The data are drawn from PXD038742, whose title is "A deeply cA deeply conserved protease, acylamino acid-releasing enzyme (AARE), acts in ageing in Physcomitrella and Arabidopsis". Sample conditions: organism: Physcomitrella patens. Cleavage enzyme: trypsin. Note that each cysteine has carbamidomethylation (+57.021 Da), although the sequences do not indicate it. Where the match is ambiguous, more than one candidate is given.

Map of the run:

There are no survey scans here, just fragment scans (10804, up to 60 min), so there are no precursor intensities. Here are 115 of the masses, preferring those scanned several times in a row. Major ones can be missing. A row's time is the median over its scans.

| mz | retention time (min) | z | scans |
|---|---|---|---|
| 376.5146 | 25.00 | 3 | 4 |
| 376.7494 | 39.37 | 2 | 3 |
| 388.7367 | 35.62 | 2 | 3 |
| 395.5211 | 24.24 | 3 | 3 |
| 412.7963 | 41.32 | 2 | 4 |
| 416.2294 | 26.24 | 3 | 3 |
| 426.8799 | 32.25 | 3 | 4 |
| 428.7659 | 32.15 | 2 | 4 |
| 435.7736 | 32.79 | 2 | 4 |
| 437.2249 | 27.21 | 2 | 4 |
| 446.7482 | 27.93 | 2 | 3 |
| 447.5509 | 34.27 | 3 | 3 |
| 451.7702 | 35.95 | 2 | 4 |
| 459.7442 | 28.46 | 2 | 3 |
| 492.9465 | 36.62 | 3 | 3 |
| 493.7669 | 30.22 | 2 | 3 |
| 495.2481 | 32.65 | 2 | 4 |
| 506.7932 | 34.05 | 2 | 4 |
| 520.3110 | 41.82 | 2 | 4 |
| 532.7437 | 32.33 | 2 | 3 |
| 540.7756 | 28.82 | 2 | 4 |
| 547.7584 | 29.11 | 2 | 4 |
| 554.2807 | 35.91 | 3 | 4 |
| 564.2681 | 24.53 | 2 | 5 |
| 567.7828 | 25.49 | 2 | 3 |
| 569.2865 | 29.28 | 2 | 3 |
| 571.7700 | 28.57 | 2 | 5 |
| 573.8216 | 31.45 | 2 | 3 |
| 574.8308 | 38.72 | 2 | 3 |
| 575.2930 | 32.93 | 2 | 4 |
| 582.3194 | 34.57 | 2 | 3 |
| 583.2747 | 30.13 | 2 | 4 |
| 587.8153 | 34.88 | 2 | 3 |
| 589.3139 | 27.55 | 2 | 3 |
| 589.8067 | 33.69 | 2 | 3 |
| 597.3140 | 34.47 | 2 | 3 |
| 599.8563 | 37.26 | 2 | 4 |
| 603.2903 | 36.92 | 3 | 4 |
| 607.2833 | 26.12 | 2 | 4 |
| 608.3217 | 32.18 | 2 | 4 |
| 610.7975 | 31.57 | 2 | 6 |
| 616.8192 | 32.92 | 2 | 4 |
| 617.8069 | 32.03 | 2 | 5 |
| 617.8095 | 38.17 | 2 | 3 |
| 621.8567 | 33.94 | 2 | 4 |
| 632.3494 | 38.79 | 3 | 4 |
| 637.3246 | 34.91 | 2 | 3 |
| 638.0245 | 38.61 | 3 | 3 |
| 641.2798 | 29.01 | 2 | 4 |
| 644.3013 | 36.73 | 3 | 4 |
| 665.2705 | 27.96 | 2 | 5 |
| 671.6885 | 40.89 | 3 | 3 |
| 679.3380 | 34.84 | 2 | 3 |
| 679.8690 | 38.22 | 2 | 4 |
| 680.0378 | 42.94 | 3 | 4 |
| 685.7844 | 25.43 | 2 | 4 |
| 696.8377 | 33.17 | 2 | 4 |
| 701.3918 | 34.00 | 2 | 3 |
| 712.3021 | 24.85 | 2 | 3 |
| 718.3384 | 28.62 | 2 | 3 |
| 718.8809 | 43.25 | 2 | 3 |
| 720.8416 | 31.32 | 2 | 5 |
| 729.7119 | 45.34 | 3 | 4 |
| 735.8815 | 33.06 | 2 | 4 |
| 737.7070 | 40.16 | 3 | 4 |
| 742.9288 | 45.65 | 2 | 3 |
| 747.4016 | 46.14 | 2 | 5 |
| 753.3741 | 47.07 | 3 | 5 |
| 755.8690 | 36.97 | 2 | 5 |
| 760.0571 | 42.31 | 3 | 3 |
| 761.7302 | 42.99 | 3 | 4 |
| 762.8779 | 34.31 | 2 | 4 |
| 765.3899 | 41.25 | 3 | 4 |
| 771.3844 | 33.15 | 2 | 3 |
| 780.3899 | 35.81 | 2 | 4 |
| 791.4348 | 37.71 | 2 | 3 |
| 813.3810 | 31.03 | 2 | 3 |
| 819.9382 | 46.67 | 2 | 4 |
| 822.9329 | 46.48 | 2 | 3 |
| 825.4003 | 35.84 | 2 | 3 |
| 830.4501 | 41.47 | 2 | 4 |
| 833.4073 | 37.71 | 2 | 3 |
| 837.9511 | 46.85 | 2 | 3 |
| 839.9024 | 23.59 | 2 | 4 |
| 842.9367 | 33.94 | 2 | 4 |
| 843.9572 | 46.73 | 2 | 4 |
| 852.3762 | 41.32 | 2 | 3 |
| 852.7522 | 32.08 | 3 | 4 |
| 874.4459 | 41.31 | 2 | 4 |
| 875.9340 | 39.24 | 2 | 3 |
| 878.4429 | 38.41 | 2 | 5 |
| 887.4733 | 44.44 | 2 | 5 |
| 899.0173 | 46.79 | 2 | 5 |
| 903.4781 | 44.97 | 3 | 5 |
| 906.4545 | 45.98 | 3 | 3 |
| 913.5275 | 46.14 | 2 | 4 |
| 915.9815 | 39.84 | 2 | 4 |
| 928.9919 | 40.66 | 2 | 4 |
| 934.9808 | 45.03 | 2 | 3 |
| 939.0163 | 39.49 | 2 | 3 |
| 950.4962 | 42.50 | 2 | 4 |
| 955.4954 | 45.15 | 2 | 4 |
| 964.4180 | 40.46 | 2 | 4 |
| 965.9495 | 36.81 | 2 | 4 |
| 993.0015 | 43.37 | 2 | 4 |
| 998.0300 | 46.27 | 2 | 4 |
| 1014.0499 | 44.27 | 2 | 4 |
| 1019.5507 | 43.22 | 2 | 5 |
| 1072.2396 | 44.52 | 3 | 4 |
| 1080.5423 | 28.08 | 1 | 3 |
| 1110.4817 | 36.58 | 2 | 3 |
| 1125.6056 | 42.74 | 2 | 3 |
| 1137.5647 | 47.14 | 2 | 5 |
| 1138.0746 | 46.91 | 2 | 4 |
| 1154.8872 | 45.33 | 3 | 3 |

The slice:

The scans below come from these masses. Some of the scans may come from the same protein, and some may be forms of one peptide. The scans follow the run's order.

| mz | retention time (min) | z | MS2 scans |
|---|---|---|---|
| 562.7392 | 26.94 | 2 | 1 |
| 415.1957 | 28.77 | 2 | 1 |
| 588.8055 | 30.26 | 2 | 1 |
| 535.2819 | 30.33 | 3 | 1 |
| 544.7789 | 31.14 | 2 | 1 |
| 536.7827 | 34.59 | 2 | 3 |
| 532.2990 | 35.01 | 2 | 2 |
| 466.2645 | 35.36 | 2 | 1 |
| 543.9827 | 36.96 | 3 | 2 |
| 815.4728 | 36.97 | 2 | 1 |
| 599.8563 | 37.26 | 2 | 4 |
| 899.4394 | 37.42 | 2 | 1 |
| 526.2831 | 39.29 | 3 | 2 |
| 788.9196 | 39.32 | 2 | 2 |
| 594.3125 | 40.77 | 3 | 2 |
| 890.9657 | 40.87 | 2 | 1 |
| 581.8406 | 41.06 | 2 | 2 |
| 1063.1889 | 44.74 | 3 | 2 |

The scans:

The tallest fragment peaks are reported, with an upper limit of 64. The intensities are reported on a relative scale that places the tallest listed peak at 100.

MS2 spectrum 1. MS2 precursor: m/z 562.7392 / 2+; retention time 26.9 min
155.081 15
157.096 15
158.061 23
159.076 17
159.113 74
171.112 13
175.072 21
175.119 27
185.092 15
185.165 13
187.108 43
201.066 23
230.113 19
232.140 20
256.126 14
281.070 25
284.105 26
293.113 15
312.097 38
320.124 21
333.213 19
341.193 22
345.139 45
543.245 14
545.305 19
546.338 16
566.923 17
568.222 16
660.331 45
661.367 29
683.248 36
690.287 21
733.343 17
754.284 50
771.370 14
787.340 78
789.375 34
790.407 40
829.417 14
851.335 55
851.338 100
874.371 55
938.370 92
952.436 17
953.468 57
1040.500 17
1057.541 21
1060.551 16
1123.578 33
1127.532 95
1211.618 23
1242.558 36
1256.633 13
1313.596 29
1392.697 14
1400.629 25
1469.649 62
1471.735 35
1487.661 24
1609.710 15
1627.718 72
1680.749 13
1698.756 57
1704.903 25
Likeliest peptide: SVSPADDM(ox)MR
Estimated confidence: weak
Could also be: SVSPADDMM(ox)R (weak)
The peaks do not settle the modification site.
From: Coatomer subunit alpha (LOC112279039, A0A2K1L2U3, Physcomitrium patens)
Fragment annotation, taking the likeliest candidate: 159.11 a2 | 175.12 y1 | 187.11 b2 | 256.13 b3-H2O | 568.22 y4 | 683.25 y5 | 690.29 y6-CH4SO | 754.28 y6 | 787.34 y7-CH4SO | 851.34 y7 | 874.37 y8-CH4SO | 938.37 y8

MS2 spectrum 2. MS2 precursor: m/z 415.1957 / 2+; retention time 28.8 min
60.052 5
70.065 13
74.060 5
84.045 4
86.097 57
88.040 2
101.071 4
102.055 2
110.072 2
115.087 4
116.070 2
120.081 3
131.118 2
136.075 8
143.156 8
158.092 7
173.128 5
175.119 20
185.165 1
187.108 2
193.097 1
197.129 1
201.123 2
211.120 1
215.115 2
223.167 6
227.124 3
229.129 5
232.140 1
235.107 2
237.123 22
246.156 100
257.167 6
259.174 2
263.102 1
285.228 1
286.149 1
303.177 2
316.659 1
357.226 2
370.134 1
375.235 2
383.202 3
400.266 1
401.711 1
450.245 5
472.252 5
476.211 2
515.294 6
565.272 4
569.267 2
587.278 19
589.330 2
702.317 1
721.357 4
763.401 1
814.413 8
Likeliest peptide: TYDFAGR
Estimated confidence: very strong
From: a variant or close relative of Coatomer subunit alpha (LOC112279039, A0A2K1L2U3, Physcomitrium patens)
Fragment annotation: 74.06 a1 | 88.04 D immonium | 120.08 F immonium | 136.08 Y immonium | 158.09 y1-NH3 | 175.12 y1 | 215.12 y2-NH3 | 232.14 y2 | 237.12 a2 | 286.15 y3-NH3 | 303.18 y3 | 450.25 y4 | 565.27 y5

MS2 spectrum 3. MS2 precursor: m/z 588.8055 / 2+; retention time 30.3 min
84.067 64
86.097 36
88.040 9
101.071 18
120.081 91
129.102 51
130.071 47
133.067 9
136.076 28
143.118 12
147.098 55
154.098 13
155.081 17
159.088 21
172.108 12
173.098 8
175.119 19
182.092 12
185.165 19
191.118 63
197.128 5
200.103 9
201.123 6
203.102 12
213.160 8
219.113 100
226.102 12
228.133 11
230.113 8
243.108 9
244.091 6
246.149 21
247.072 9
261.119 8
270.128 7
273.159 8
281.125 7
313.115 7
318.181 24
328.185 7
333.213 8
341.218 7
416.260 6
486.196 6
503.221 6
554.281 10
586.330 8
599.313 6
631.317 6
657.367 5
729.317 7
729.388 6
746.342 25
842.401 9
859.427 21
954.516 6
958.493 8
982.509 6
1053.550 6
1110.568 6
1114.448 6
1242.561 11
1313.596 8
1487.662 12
Likeliest peptide: FAVLDKNQNQ
Estimated confidence: very strong
From: Coatomer subunit alpha (LOC112279039, A0A2K1L2U3, Physcomitrium patens)
Fragment annotation: 86.10 L/I immonium | 88.04 D immonium | 101.07 Q immonium | 120.08 F immonium | 191.12 a2 | 219.11 b2 | 243.11 y2-H2O | 244.09 y2-NH3 | 261.12 y2 | 318.18 b3 | 328.19 int(VLD) | 486.20 y4-NH3 | 503.22 y4 | 631.32 y5 | 729.32 y6-NH3 | 746.34 y6 | 842.40 y7-NH3 | 859.43 y7 | 958.49 y8

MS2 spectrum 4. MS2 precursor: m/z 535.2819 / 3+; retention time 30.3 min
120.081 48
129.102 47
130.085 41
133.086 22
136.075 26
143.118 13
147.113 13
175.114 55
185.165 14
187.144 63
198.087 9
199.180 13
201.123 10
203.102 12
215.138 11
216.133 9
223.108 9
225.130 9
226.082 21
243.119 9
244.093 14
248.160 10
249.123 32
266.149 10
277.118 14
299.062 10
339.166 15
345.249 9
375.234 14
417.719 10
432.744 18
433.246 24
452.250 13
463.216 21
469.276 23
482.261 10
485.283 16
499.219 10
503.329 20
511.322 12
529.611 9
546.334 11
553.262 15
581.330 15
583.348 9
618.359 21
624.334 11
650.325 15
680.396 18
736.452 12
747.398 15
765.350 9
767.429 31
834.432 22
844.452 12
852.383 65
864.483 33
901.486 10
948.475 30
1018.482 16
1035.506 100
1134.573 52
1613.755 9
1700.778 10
Likeliest peptide: QDIIVSNSEDKSIR
Estimated confidence: very strong
From: Coatomer subunit alpha (LOC112279039, A0A2K1L2U3, Physcomitrium patens)
Fragment annotation: 226.08 b2-H2O | 244.09 b2 | 339.17 b3-H2O | 375.23 y3 | 417.72 y7^2+ | 452.25 b4-H2O | 503.33 y4 | 618.36 y5 | 624.33 y11^2+ | 747.40 y6 | 834.43 y7 | 948.48 y8 | 1018.48 y9-NH3 | 1035.51 y9 | 1134.57 y10
Another precursor seems to contribute: TTPSVVAYTK, 2+, precursor 533.79. Ions: 147.11 y1 | 203.10 b2 | 248.16 y2 | 482.26 y4 | 581.33 y5 | 680.40 y6 | 767.43 y7 | 864.48 y8

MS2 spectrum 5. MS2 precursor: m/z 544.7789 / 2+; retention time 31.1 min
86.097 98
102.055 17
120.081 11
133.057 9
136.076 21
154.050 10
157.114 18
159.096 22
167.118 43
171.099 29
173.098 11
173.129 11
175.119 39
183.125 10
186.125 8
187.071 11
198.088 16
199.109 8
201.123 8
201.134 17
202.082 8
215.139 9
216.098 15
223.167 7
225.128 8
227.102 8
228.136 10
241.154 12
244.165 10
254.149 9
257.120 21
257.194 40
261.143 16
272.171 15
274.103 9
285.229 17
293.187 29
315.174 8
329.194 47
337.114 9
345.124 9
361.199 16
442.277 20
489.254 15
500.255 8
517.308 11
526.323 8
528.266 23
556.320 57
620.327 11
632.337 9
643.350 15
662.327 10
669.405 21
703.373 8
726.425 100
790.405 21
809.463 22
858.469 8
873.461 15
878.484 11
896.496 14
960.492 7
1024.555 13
Likeliest peptide: AGSM(ox)GLNLGPR
Estimated confidence: very strong
From: Coatomer subunit alpha (LOC112279039, A0A2K1L2U3, Physcomitrium patens)
Fragment annotation: 86.10 L/I immonium | 175.12 y1 | 198.09 b3-H2O | 216.10 b3 | 272.17 y2 | 329.19 y3 | 345.12 b4-H2O | 442.28 y4 | 500.26 y10-H2O^2+ | 556.32 y5 | 669.41 y6 | 726.43 y7 | 809.46 y8-CH4SO | 873.46 y8 | 896.50 y9-CH4SO | 960.49 y9
Another precursor seems to contribute: EGISADQLTR, 2+, precursor 545.28. Ions: 187.07 b2 | 517.31 y4 | 632.34 y5 | 703.37 y6 | 790.41 y7

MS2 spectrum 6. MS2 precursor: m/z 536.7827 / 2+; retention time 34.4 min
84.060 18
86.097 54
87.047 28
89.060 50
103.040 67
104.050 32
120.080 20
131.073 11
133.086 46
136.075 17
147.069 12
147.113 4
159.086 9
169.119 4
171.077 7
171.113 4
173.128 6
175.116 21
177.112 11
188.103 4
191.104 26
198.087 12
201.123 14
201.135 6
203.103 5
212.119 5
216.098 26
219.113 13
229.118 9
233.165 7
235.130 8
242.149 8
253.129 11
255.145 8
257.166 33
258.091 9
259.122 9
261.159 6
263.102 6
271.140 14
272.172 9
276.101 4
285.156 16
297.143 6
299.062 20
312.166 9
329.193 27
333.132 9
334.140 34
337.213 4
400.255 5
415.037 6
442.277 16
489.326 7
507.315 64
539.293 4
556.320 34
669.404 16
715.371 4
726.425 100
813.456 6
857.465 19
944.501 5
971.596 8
Against scan 5, the neutral mass is about 15.99 Da lighter. The peaks in common include that scan's b3, y1, y2, y3, y4, y5, y6 and y7. Moved by the same mass: scan 5's y8 to 857.47, y9 to 944.50.
Likeliest peptide: AGSMGLNLGPR
Estimated confidence: very strong
From: Coatomer subunit alpha (LOC112279039, A0A2K1L2U3, Physcomitrium patens)
Fragment annotation: 86.10 L/I immonium | 104.05 M immonium | 175.12 y1 | 188.10 a3 | 198.09 b3-H2O | 216.10 b3 | 255.15 y2-NH3 | 258.09 int(GSM-H2O) | 272.17 y2 | 276.10 int(GSM) | 285.16 int(GLN) | 312.17 y3-NH3 | 329.19 y3 | 442.28 y4 | 539.29 y5-NH3 | 556.32 y5 | 669.40 y6 | 726.43 y7 | 857.47 y8 | 944.50 y9

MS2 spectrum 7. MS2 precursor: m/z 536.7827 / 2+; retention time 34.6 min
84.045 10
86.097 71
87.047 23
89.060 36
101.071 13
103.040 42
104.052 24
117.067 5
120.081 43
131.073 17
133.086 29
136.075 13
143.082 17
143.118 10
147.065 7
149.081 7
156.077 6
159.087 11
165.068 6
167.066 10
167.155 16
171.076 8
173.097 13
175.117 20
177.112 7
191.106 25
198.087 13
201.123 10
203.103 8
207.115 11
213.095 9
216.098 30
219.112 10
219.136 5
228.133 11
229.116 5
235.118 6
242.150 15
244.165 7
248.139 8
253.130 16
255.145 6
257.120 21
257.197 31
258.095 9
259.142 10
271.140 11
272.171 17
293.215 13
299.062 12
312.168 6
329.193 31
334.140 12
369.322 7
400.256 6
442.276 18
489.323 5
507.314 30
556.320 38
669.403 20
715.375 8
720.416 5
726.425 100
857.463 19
Same precursor as scan 6 and at about the same time. Shared peaks include scan 6's y1, y2, y3, y4, y5, y6, y7 and y8.
Likeliest peptide: AGSMGLNLGPR
Estimated confidence: very strong
From: Coatomer subunit alpha (LOC112279039, A0A2K1L2U3, Physcomitrium patens)
Fragment annotation: 86.10 L/I immonium | 101.07 a2 | 104.05 M immonium | 175.12 y1 | 198.09 b3-H2O | 216.10 b3 | 255.15 y2-NH3 | 272.17 y2 | 312.17 y3-NH3 | 329.19 y3 | 442.28 y4 | 556.32 y5 | 669.40 y6 | 726.43 y7 | 857.46 y8

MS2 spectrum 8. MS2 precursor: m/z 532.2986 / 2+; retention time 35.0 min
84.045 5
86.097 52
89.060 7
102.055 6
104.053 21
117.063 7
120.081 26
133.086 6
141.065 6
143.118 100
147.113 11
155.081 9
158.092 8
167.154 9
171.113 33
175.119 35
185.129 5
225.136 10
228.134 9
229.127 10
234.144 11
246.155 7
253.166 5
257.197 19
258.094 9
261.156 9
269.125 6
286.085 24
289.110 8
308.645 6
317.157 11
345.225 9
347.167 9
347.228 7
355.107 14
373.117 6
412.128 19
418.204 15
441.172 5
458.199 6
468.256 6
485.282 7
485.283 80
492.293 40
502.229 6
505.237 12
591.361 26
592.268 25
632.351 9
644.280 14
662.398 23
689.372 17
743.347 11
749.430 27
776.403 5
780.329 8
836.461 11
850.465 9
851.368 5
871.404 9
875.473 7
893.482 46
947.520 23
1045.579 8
Likeliest peptide: GLGSSAVFVAR
Estimated confidence: very strong
From: Coatomer subunit alpha (LOC112279039, A0A2K1L2U3, Physcomitrium patens)
Fragment annotation: 86.10 L/I immonium | 120.08 F immonium | 143.12 a2 | 158.09 y1-NH3 | 171.11 b2 | 175.12 y1 | 228.13 b3 | 229.13 y2-NH3 | 246.16 y2 | 345.23 y3 | 492.29 y4 | 591.36 y5 | 662.40 y6 | 749.43 y7 | 836.46 y8 | 875.47 y9-H2O | 893.48 y9

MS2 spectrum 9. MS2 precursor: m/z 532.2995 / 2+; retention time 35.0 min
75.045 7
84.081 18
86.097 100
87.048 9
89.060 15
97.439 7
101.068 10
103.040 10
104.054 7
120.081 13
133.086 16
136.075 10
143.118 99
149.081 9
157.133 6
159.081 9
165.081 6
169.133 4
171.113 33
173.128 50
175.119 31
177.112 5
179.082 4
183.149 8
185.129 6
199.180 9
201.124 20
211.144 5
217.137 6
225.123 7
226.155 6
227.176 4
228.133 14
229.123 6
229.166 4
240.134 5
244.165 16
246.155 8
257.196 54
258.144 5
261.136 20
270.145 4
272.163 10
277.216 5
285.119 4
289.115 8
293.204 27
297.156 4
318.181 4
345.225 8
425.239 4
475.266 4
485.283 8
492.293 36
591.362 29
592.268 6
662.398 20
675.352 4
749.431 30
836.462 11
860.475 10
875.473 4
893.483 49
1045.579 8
The same precursor as scan 8 and at about the same time. Shared peaks include that scan's y2, y3, y4, y5, y6, y7, y8 and y9.
Likeliest peptide: GLGSSAVFVAR
Estimated confidence: very strong
From: Coatomer subunit alpha (LOC112279039, A0A2K1L2U3, Physcomitrium patens)
Fragment annotation: 86.10 L/I immonium | 120.08 F immonium | 143.12 a2 | 171.11 b2 | 175.12 y1 | 228.13 b3 | 240.13 int(LGS-H2O) | 246.16 y2 | 258.14 int(LGS) | 297.16 b4-H2O | 318.18 int(AVF) | 345.23 y3 | 475.27 y4-NH3 | 492.29 y4 | 591.36 y5 | 662.40 y6 | 749.43 y7 | 836.46 y8 | 875.47 y9-H2O | 893.48 y9

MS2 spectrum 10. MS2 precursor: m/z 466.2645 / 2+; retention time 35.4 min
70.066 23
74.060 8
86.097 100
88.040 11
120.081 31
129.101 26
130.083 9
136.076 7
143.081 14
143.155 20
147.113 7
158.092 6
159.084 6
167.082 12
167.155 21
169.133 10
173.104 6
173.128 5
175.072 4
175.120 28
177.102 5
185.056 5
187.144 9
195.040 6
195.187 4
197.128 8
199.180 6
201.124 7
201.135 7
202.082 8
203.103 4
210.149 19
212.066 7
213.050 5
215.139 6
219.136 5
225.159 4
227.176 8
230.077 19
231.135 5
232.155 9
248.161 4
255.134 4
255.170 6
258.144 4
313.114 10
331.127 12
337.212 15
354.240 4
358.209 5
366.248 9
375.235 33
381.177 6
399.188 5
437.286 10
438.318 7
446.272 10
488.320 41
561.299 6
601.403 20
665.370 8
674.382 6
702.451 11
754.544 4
Likeliest peptide: DNTLISIR
Estimated confidence: very strong
From: a variant or close relative of Coatomer subunit alpha (LOC112279039, A0A2K1L2U3, Physcomitrium patens)
Fragment annotation: 74.06 T immonium | 86.10 L/I immonium | 88.04 a1 | 158.09 y1-NH3 | 173.13 int(IS-CO) | 175.12 y1 | 187.14 int(TL-CO) | 197.13 int(TL-H2O) | 199.18 int(LI-CO) | 201.12 int(IS) | 202.08 a2 | 212.07 b2-H2O | 213.05 b2-NH3 | 215.14 int(TL) | 227.18 int(LI) | 230.08 b2 | 313.11 b3-H2O | 331.13 b3 | 358.21 y3-NH3 | 375.24 y3 | 488.32 y4 | 601.40 y5 | 702.45 y6

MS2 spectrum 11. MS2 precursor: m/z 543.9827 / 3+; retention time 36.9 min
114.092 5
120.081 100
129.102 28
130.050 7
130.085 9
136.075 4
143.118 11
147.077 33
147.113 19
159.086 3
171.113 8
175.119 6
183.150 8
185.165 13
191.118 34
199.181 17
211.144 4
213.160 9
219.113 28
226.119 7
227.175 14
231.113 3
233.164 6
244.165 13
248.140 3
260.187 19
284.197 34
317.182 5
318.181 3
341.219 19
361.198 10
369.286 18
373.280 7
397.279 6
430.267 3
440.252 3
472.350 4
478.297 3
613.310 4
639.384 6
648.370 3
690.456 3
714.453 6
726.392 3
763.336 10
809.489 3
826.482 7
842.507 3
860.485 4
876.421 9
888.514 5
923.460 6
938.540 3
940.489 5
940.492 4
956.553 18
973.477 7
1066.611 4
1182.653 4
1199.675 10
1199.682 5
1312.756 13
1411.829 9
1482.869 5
Against scan 3, this peptide measures about 453.33 Da heavier. The peaks in common include scan 3's b2 and b3. Shifted by that mass: scan 3's y2 to 714.45 (y6 here), y4 to 956.55 (y8 here), y6 to 1199.68 (y10 here), y7 to 1312.76 (y11 here), y8 to 1411.83 (y12 here).
Likeliest peptide: FAVLDKNQNQVLIK
Estimated confidence: very strong
From: Coatomer subunit alpha (LOC112279039, A0A2K1L2U3, Physcomitrium patens)
Fragment annotation: 120.08 F immonium | 129.10 y1-H2O | 130.09 y1-NH3 | 143.12 int(AV-CO) | 147.11 y1 | 171.11 int(AV) | 185.17 int(VL-CO) | 191.12 a2 | 199.18 int(LI-CO) | 213.16 int(VL) | 219.11 b2 | 227.18 int(LI) | 284.20 int(AVL) | 318.18 b3 | 341.22 int(QVL) | 373.28 y3 | 472.35 y4 | 648.37 y11-NH3^2+ | 714.45 y6 | 842.51 y7 | 956.55 y8 | 1182.65 y10-NH3 | 1199.68 y10 | 1312.76 y11 | 1411.83 y12 | 1482.87 y13

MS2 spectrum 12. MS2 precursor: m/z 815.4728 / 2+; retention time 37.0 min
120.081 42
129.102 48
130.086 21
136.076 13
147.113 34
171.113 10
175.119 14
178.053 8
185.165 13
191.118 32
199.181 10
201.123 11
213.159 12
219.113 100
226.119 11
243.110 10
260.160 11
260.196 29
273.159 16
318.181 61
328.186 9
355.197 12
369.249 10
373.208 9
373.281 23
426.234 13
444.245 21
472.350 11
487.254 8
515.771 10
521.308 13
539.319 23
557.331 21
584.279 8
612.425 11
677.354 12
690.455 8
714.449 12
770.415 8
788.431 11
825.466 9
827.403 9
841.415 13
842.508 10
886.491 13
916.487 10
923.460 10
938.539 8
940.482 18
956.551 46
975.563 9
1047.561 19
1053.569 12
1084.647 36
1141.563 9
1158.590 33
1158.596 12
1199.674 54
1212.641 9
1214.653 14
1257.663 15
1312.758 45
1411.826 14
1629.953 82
The same neutral mass as scan 11, at another charge and at about the same time. Shared peaks include that scan's y3, y4, y6, y7, y8, y10, y11 and y12.
Likeliest peptide: FAVLDKNQNQVLIK
Estimated confidence: very strong
From: Coatomer subunit alpha (LOC112279039, A0A2K1L2U3, Physcomitrium patens)
Fragment annotation: 120.08 F immonium | 129.10 y1-H2O | 130.09 y1-NH3 | 147.11 y1 | 171.11 int(AV) | 185.17 int(VL-CO) | 191.12 a2 | 213.16 int(VL) | 219.11 b2 | 243.11 int(NQ) | 260.20 y2 | 318.18 b3 | 328.19 int(VLD) | 373.28 y3 | 472.35 y4 | 515.77 b9^2+ | 714.45 y6 | 770.42 b7-H2O | 788.43 b7 | 842.51 y7 | 916.49 b8 | 956.55 y8 | 1084.65 y9 | 1141.56 b10-NH3 | 1158.59 b10 | 1199.67 y10 | 1257.66 b11 | 1312.76 y11 | 1411.83 y12

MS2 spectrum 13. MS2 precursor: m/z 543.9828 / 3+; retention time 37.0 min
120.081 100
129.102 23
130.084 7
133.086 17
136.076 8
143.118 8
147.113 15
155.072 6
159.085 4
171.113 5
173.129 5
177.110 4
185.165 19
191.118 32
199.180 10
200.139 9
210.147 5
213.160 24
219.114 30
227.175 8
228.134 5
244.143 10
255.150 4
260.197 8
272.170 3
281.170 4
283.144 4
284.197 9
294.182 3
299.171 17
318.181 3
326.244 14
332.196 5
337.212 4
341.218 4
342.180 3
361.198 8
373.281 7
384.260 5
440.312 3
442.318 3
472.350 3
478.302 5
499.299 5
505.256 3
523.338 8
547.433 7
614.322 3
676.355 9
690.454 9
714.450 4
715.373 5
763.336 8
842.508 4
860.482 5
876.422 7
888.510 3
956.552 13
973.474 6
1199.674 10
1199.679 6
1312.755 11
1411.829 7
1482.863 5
The same precursor as scan 11 and at about the same time. Recurring here: that scan's y4, y6, y7, y8, y10, y11, y12 and y13.
Likeliest peptide: FAVLDKNQNQVLIK
Estimated confidence: very strong
From: Coatomer subunit alpha (LOC112279039, A0A2K1L2U3, Physcomitrium patens)
Fragment annotation: 120.08 F immonium | 129.10 y1-H2O | 130.08 y1-NH3 | 143.12 int(AV-CO) | 147.11 y1 | 171.11 int(AV) | 185.17 int(VL-CO) | 191.12 a2 | 199.18 int(LI-CO) | 200.14 int(QV-CO) | 213.16 int(VL) | 219.11 b2 | 227.18 int(LI) | 228.13 int(QV) | 260.20 y2 | 284.20 int(AVL) | 318.18 b3 | 326.24 int(VLI) | 341.22 int(QVL) | 342.18 int(NQV) | 373.28 y3 | 472.35 y4 | 714.45 y6 | 842.51 y7 | 956.55 y8 | 1199.67 y10 | 1312.76 y11 | 1411.83 y12 | 1482.86 y13

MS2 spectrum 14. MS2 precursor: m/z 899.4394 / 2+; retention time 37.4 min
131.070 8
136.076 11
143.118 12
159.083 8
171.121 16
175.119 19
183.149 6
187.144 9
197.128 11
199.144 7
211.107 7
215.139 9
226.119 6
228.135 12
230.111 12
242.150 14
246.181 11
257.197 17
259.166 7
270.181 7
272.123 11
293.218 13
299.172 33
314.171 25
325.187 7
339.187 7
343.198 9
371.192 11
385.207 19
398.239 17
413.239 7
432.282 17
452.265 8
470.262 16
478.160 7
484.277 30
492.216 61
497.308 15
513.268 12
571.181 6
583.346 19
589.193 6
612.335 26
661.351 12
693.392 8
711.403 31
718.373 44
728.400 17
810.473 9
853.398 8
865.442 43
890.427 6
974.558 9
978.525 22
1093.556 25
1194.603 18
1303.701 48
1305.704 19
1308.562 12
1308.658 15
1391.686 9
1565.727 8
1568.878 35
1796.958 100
Likeliest peptide: LTQM(ox)NTDLFGGGDSVVK
Estimated confidence: very strong
From: Coatomer subunit alpha (LOC112279039, A0A2K1L2U3, Physcomitrium patens)
Fragment annotation: 187.14 a2 | 197.13 b2-H2O | 215.14 b2 | 246.18 y2 | 325.19 b3-H2O | 343.20 b3 | 432.28 y4 | 478.16 int(M(ox)NTD) | 661.35 y7 | 718.37 y8 | 865.44 y9 | 890.43 precursor-H2O^2+ | 978.53 y10 | 1093.56 y11 | 1194.60 y12 | 1391.69 y14-CH4SO | 1565.73 y15-H2O

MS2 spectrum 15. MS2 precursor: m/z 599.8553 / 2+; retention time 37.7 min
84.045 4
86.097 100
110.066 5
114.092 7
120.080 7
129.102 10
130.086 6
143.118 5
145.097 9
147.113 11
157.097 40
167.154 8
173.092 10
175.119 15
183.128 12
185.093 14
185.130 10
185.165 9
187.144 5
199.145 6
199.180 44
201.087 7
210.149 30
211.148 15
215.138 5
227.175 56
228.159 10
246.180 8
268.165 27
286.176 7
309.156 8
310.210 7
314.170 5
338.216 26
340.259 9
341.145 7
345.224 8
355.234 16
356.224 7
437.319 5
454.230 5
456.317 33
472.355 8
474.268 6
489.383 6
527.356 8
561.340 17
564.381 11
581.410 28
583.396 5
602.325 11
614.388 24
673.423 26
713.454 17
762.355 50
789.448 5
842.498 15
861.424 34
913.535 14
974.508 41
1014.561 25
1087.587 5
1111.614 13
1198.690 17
Likeliest peptide: ATLAEVSAPLVK
Estimated confidence: very strong
From: a variant or close relative of Coatomer subunit alpha (LOC112279039, A0A2K1L2U3, Physcomitrium patens)
Fragment annotation: 84.05 E-H2O immonium | 86.10 L/I immonium | 129.10 y1-H2O | 130.09 y1-NH3 | 145.10 a2 | 147.11 y1 | 173.09 b2 | 246.18 y2 | 268.17 b3-H2O | 286.18 b3 | 310.21 int(PLV) | 314.17 int(LAE) | 456.32 y4 | 527.36 y5 | 614.39 y6 | 713.45 y7 | 842.50 y8 | 913.54 y9
Another precursor seems to contribute: ILLVCQEGLR, 2+, precursor 600.84. Ions: 175.12 y1 | 227.18 b2 | 340.26 b3 | 345.22 y3 | 474.27 y4 | 602.33 y5 | 762.36 y6 | 861.42 y7 | 974.51 y8 | 1087.59 y9

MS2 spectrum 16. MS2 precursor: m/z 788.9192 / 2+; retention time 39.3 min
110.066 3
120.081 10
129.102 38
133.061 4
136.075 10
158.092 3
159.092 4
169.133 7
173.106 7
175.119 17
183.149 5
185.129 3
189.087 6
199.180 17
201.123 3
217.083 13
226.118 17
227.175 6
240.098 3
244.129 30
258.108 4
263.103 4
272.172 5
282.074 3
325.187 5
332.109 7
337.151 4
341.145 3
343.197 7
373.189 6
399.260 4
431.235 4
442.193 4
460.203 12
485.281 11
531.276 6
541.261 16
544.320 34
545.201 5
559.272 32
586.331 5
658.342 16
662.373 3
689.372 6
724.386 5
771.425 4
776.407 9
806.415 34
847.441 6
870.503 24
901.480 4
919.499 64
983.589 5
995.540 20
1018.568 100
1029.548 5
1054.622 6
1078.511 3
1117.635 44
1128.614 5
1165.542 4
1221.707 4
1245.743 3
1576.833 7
Likeliest peptide: SEDKVVLFDLQQR
Estimated confidence: very strong
From: Coatomer subunit alpha (LOC112279039, A0A2K1L2U3, Physcomitrium patens)
Fragment annotation: 120.08 F immonium | 158.09 y1-NH3 | 175.12 y1 | 189.09 a2 | 217.08 b2 | 244.13 int(DK) | 263.10 int(FD) | 332.11 b3 | 343.20 int(DKV) | 431.24 y3 | 442.19 b4-H2O | 460.20 b4 | 531.28 a5 | 541.26 b5-H2O | 544.32 y4 | 559.27 b5 | 658.34 b6 | 771.43 b7 | 806.42 y6 | 919.50 y7 | 1018.57 y8 | 1117.64 y9 | 1576.83 precursor

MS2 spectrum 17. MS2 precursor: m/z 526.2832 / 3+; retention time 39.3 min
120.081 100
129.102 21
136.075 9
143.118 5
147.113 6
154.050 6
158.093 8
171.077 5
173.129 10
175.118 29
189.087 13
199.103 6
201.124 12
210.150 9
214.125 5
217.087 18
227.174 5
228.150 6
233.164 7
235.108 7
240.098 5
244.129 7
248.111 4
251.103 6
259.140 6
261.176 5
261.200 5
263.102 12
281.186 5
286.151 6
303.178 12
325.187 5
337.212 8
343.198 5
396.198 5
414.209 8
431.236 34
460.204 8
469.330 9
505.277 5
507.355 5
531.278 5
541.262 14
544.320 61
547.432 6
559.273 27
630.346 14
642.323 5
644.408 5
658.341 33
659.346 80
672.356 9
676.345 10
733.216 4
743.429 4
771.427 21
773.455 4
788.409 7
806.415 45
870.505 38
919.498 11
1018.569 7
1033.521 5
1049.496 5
The same neutral mass as scan 16, at another charge and at about the same time. The peaks in common include that scan's b6, b7, y1, y3, y4, y6, y7 and y8.
Likeliest peptide: SEDKVVLFDLQQR
Estimated confidence: very strong
From: Coatomer subunit alpha (LOC112279039, A0A2K1L2U3, Physcomitrium patens)
Fragment annotation: 120.08 F immonium | 158.09 y1-NH3 | 175.12 y1 | 189.09 a2 | 235.11 int(FD-CO) | 244.13 int(DK) | 263.10 int(FD) | 286.15 y2-NH3 | 303.18 y2 | 343.20 int(DKV) | 414.21 y3-NH3 | 431.24 y3 | 460.20 b4 | 531.28 a5 | 541.26 b5-H2O | 544.32 y4 | 559.27 b5 | 630.35 a6 | 642.32 y5-NH3 | 658.34 b6 | 659.35 y5 | 743.43 a7 | 771.43 b7 | 788.41 y6-H2O | 806.42 y6 | 919.50 y7 | 1018.57 y8 | 1033.52 b9

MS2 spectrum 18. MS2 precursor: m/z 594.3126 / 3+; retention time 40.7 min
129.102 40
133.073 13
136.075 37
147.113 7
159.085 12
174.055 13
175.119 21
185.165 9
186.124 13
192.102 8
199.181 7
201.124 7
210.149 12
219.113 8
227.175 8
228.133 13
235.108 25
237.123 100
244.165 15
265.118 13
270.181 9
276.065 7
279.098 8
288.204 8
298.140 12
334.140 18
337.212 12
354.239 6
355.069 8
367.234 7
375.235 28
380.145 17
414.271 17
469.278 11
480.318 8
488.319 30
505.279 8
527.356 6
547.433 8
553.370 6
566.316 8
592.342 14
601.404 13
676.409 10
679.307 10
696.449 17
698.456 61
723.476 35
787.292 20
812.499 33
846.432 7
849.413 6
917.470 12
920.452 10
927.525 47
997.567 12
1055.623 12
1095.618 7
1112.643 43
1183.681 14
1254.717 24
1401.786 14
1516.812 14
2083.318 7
Likeliest peptide: TYDFAAGKDNPLISIR
Estimated confidence: very strong
From: Coatomer subunit alpha (LOC112279039, A0A2K1L2U3, Physcomitrium patens)
Fragment annotation: 136.08 Y immonium | 175.12 y1 | 186.12 int(GK) | 199.18 int(LI-CO) | 201.12 int(IS) | 219.11 int(FA) | 227.18 int(LI) | 237.12 a2 | 265.12 b2 | 279.10 int(YD) | 288.20 y2 | 334.14 int(DFA) | 375.24 y3 | 380.15 b3 | 488.32 y4 | 592.34 y11^2+ | 601.40 y5 | 698.46 y6 | 812.50 y7 | 927.53 y8 | 1055.62 y9 | 1095.62 y10-NH3 | 1112.64 y10 | 1183.68 y11 | 1254.72 y12 | 1401.79 y13 | 1516.81 y14

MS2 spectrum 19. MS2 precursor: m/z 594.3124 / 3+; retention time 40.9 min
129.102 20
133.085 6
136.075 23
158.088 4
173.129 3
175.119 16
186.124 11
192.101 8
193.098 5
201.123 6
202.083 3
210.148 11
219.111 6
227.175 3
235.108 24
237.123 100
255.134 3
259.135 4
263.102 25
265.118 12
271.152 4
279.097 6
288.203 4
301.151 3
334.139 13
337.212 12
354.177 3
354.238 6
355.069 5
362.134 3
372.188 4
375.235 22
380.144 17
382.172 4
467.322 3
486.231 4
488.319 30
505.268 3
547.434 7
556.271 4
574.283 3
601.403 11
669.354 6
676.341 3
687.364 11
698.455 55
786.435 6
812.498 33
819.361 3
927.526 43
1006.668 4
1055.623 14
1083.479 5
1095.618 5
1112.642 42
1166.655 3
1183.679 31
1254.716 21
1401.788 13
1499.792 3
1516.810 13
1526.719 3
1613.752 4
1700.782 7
Same precursor as scan 18 and at about the same time. The peaks in common include scan 18's y7, y8, y9, y10, y11, y12, y13 and y14.
Likeliest peptide: TYDFAAGKDNPLISIR
Estimated confidence: very strong
From: Coatomer subunit alpha (LOC112279039, A0A2K1L2U3, Physcomitrium patens)
Fragment annotation: 136.08 Y immonium | 173.13 int(IS-CO) | 175.12 y1 | 186.12 int(GK) | 201.12 int(IS) | 219.11 int(FA) | 227.18 int(LI) | 235.11 int(DF-CO) | 237.12 a2 | 263.10 int(DF) | 265.12 b2 | 279.10 int(YD) | 288.20 y2 | 301.15 int(GKD) | 334.14 int(DFA) | 362.13 b3-H2O | 372.19 int(AGKD) | 375.24 y3 | 380.14 b3 | 488.32 y4 | 601.40 y5 | 698.46 y6 | 812.50 y7 | 927.53 y8 | 1055.62 y9 | 1083.48 b10 | 1095.62 y10-NH3 | 1112.64 y10 | 1166.66 y11-NH3 | 1183.68 y11 | 1254.72 y12 | 1401.79 y13 | 1499.79 y14-NH3 | 1516.81 y14

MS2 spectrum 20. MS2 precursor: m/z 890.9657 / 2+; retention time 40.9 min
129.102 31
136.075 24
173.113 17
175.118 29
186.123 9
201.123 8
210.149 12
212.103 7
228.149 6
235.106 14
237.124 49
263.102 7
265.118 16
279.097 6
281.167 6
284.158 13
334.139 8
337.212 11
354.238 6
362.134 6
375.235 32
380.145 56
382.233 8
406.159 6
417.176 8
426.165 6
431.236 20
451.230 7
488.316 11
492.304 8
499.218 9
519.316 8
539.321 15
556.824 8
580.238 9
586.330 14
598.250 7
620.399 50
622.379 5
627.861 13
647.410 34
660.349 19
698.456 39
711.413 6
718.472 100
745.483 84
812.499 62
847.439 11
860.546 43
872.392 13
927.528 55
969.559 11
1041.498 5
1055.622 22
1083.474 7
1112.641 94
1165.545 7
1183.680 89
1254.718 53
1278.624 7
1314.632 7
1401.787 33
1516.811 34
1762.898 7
The same neutral mass as scan 18, at another charge and at about the same time. Shared peaks include that scan's y7, y8, y9, y10, y11, y12, y13 and y14.
Likeliest peptide: TYDFAAGKDNPLISIR
Estimated confidence: very strong
From: Coatomer subunit alpha (LOC112279039, A0A2K1L2U3, Physcomitrium patens)
Fragment annotation: 136.08 Y immonium | 175.12 y1 | 186.12 int(GK) | 201.12 int(IS) | 212.10 int(NP) | 235.11 int(DF-CO) | 237.12 a2 | 263.10 int(DF) | 265.12 b2 | 279.10 int(YD) | 334.14 int(DFA) | 362.13 b3-H2O | 375.24 y3 | 380.15 b3 | 426.17 int(YDF) | 488.32 y4 | 556.82 y10^2+ | 580.24 b5-H2O | 598.25 b5 | 627.86 y12^2+ | 698.46 y6 | 812.50 y7 | 927.53 y8 | 1055.62 y9 | 1083.47 b10 | 1112.64 y10 | 1183.68 y11 | 1254.72 y12 | 1401.79 y13 | 1516.81 y14

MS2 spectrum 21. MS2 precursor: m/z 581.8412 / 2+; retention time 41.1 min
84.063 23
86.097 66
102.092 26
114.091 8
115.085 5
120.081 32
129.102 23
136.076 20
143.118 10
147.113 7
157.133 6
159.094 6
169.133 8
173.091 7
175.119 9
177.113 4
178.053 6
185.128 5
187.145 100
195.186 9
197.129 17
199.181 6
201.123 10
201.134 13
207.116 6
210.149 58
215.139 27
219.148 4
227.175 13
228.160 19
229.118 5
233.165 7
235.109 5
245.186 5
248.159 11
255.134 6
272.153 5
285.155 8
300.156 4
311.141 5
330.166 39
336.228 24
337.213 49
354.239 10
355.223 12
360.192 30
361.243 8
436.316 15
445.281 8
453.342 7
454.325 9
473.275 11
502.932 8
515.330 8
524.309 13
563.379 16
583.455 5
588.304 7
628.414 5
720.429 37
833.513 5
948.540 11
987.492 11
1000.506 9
Likeliest peptide: TLDIPVYITK
Estimated confidence: very strong
From: a variant or close relative of Coatomer subunit alpha (LOC112279039, A0A2K1L2U3, Physcomitrium patens)
Fragment annotation: 86.10 L/I immonium | 129.10 y1-H2O | 136.08 Y immonium | 147.11 y1 | 187.15 a2 | 197.13 b2-H2O | 215.14 b2 | 248.16 y2 | 330.17 b3 | 360.19 int(PVY) | 361.24 y3 | 473.28 int(IPVY) | 524.31 y4 | 720.43 y6 | 833.51 y7 | 948.54 y8

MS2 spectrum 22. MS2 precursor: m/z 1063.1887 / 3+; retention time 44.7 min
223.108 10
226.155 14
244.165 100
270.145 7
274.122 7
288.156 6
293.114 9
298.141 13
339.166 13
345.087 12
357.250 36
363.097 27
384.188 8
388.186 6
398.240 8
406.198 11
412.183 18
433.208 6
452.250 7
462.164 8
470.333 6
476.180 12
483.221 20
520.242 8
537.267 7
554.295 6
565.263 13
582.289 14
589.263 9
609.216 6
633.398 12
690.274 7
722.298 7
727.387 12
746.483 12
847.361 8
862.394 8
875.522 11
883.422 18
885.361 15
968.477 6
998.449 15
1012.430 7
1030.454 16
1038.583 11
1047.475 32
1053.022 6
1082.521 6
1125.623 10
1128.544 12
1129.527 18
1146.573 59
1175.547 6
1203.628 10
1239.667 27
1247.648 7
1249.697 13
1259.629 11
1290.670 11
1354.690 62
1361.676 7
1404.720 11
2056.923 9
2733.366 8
Likeliest peptide: SLSYNPAENAVLLCSDVDGGSYELYIIPK
Estimated confidence: very strong
From: Coatomer subunit alpha (LOC112279039, A0A2K1L2U3, Physcomitrium patens)
Fragment annotation: 226.16 y2-H2O | 244.17 y2 | 270.15 b3-H2O | 274.12 int(LC) | 288.16 b3 | 293.11 int(YE) | 298.14 int(PAE) | 345.09 int(CSD-H2O) | 357.25 y3 | 363.10 int(CSD) | 388.19 int(YEL-H2O) | 398.24 int(NAVL) | 406.20 int(YEL) | 412.18 int(NPAE) | 433.21 b4-H2O | 462.16 int(CSDV) | 470.33 y4 | 476.18 int(LCSD) | 483.22 int(PAENA) | 537.27 a5 | 565.26 b5 | 582.29 int(PAENAV) | 633.40 y5 | 727.39 y13^2+ | 746.48 y6 | 862.39 b8 | 875.52 y7 | 1030.45 b10-NH3 | 1038.58 y8 | 1047.48 b10 | 1125.62 y9 | 1128.54 b11-H2O | 1129.53 b11-NH3 | 1239.67 y11 | 1259.63 b12 | 1354.69 y12

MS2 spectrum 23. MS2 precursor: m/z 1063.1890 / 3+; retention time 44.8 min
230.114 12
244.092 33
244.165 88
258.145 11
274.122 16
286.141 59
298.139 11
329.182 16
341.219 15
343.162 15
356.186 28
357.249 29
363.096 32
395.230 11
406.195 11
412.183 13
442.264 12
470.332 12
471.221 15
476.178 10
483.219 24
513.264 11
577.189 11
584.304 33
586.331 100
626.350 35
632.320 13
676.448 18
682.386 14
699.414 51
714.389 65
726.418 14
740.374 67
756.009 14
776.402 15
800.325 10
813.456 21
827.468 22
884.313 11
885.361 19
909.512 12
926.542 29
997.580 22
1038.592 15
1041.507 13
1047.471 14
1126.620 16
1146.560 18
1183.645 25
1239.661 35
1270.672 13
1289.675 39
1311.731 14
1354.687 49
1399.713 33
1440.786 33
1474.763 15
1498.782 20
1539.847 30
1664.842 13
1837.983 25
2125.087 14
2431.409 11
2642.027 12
Same precursor as scan 22 and at about the same time. Recurring here: that scan's b10, y2, y3, y4, y8, y11 and y12.
Likeliest peptide: SLSYNPAENAVLLCSDVDGGSYELYIIPK
Estimated confidence: strong
From: Coatomer subunit alpha (LOC112279039, A0A2K1L2U3, Physcomitrium patens)
Fragment annotation: 244.17 y2 | 357.25 y3 | 470.33 y4 | 1038.59 y8 | 1047.47 b10 | 1239.66 y11 | 1354.69 y12

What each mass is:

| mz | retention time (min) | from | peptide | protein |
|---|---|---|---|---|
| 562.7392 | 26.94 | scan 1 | SVSPADDM(ox)MR (site uncertain) | Coatomer subunit alpha (A0A2K1L2U3) |
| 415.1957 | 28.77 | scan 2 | TYDFAGR | a variant or close relative of Coatomer subunit alpha (A0A2K1L2U3) |
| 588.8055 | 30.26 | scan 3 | FAVLDKNQNQ | Coatomer subunit alpha (A0A2K1L2U3) |
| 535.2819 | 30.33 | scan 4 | QDIIVSNSEDKSIR | Coatomer subunit alpha (A0A2K1L2U3) |
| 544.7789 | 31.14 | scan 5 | AGSM(ox)GLNLGPR | Coatomer subunit alpha (A0A2K1L2U3) |
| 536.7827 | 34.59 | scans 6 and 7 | AGSMGLNLGPR | Coatomer subunit alpha (A0A2K1L2U3) |
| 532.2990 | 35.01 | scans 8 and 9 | GLGSSAVFVAR | Coatomer subunit alpha (A0A2K1L2U3) |
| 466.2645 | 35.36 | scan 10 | DNTLISIR | a variant or close relative of Coatomer subunit alpha (A0A2K1L2U3) |
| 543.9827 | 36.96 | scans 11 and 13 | FAVLDKNQNQVLIK | Coatomer subunit alpha (A0A2K1L2U3) |
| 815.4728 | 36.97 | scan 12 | FAVLDKNQNQVLIK | Coatomer subunit alpha (A0A2K1L2U3) |
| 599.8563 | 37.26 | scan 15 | ATLAEVSAPLVK | a variant or close relative of Coatomer subunit alpha (A0A2K1L2U3) |
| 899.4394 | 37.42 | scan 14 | LTQM(ox)NTDLFGGGDSVVK | Coatomer subunit alpha (A0A2K1L2U3) |
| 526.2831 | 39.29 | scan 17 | SEDKVVLFDLQQR | Coatomer subunit alpha (A0A2K1L2U3) |
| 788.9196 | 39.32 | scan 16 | SEDKVVLFDLQQR | Coatomer subunit alpha (A0A2K1L2U3) |
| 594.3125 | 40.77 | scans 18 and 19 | TYDFAAGKDNPLISIR | Coatomer subunit alpha (A0A2K1L2U3) |
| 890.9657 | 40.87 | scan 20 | TYDFAAGKDNPLISIR | Coatomer subunit alpha (A0A2K1L2U3) |
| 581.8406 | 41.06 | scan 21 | TLDIPVYITK | a variant or close relative of Coatomer subunit alpha (A0A2K1L2U3) |
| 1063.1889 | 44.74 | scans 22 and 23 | SLSYNPAENAVLLCSDVDGGSYELYIIPK | Coatomer subunit alpha (A0A2K1L2U3) |

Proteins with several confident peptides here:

- Scans 1, 2, 3, 4, 5, 6, 7, 8, 9, 10, 11, 12, 13, 14, 15, 16, 17, 18, 19, 20, 21, 22 and 23: 14 peptides of Coatomer subunit alpha (LOC112279039, A0A2K1L2U3, Physcomitrium patens) or of its close relatives.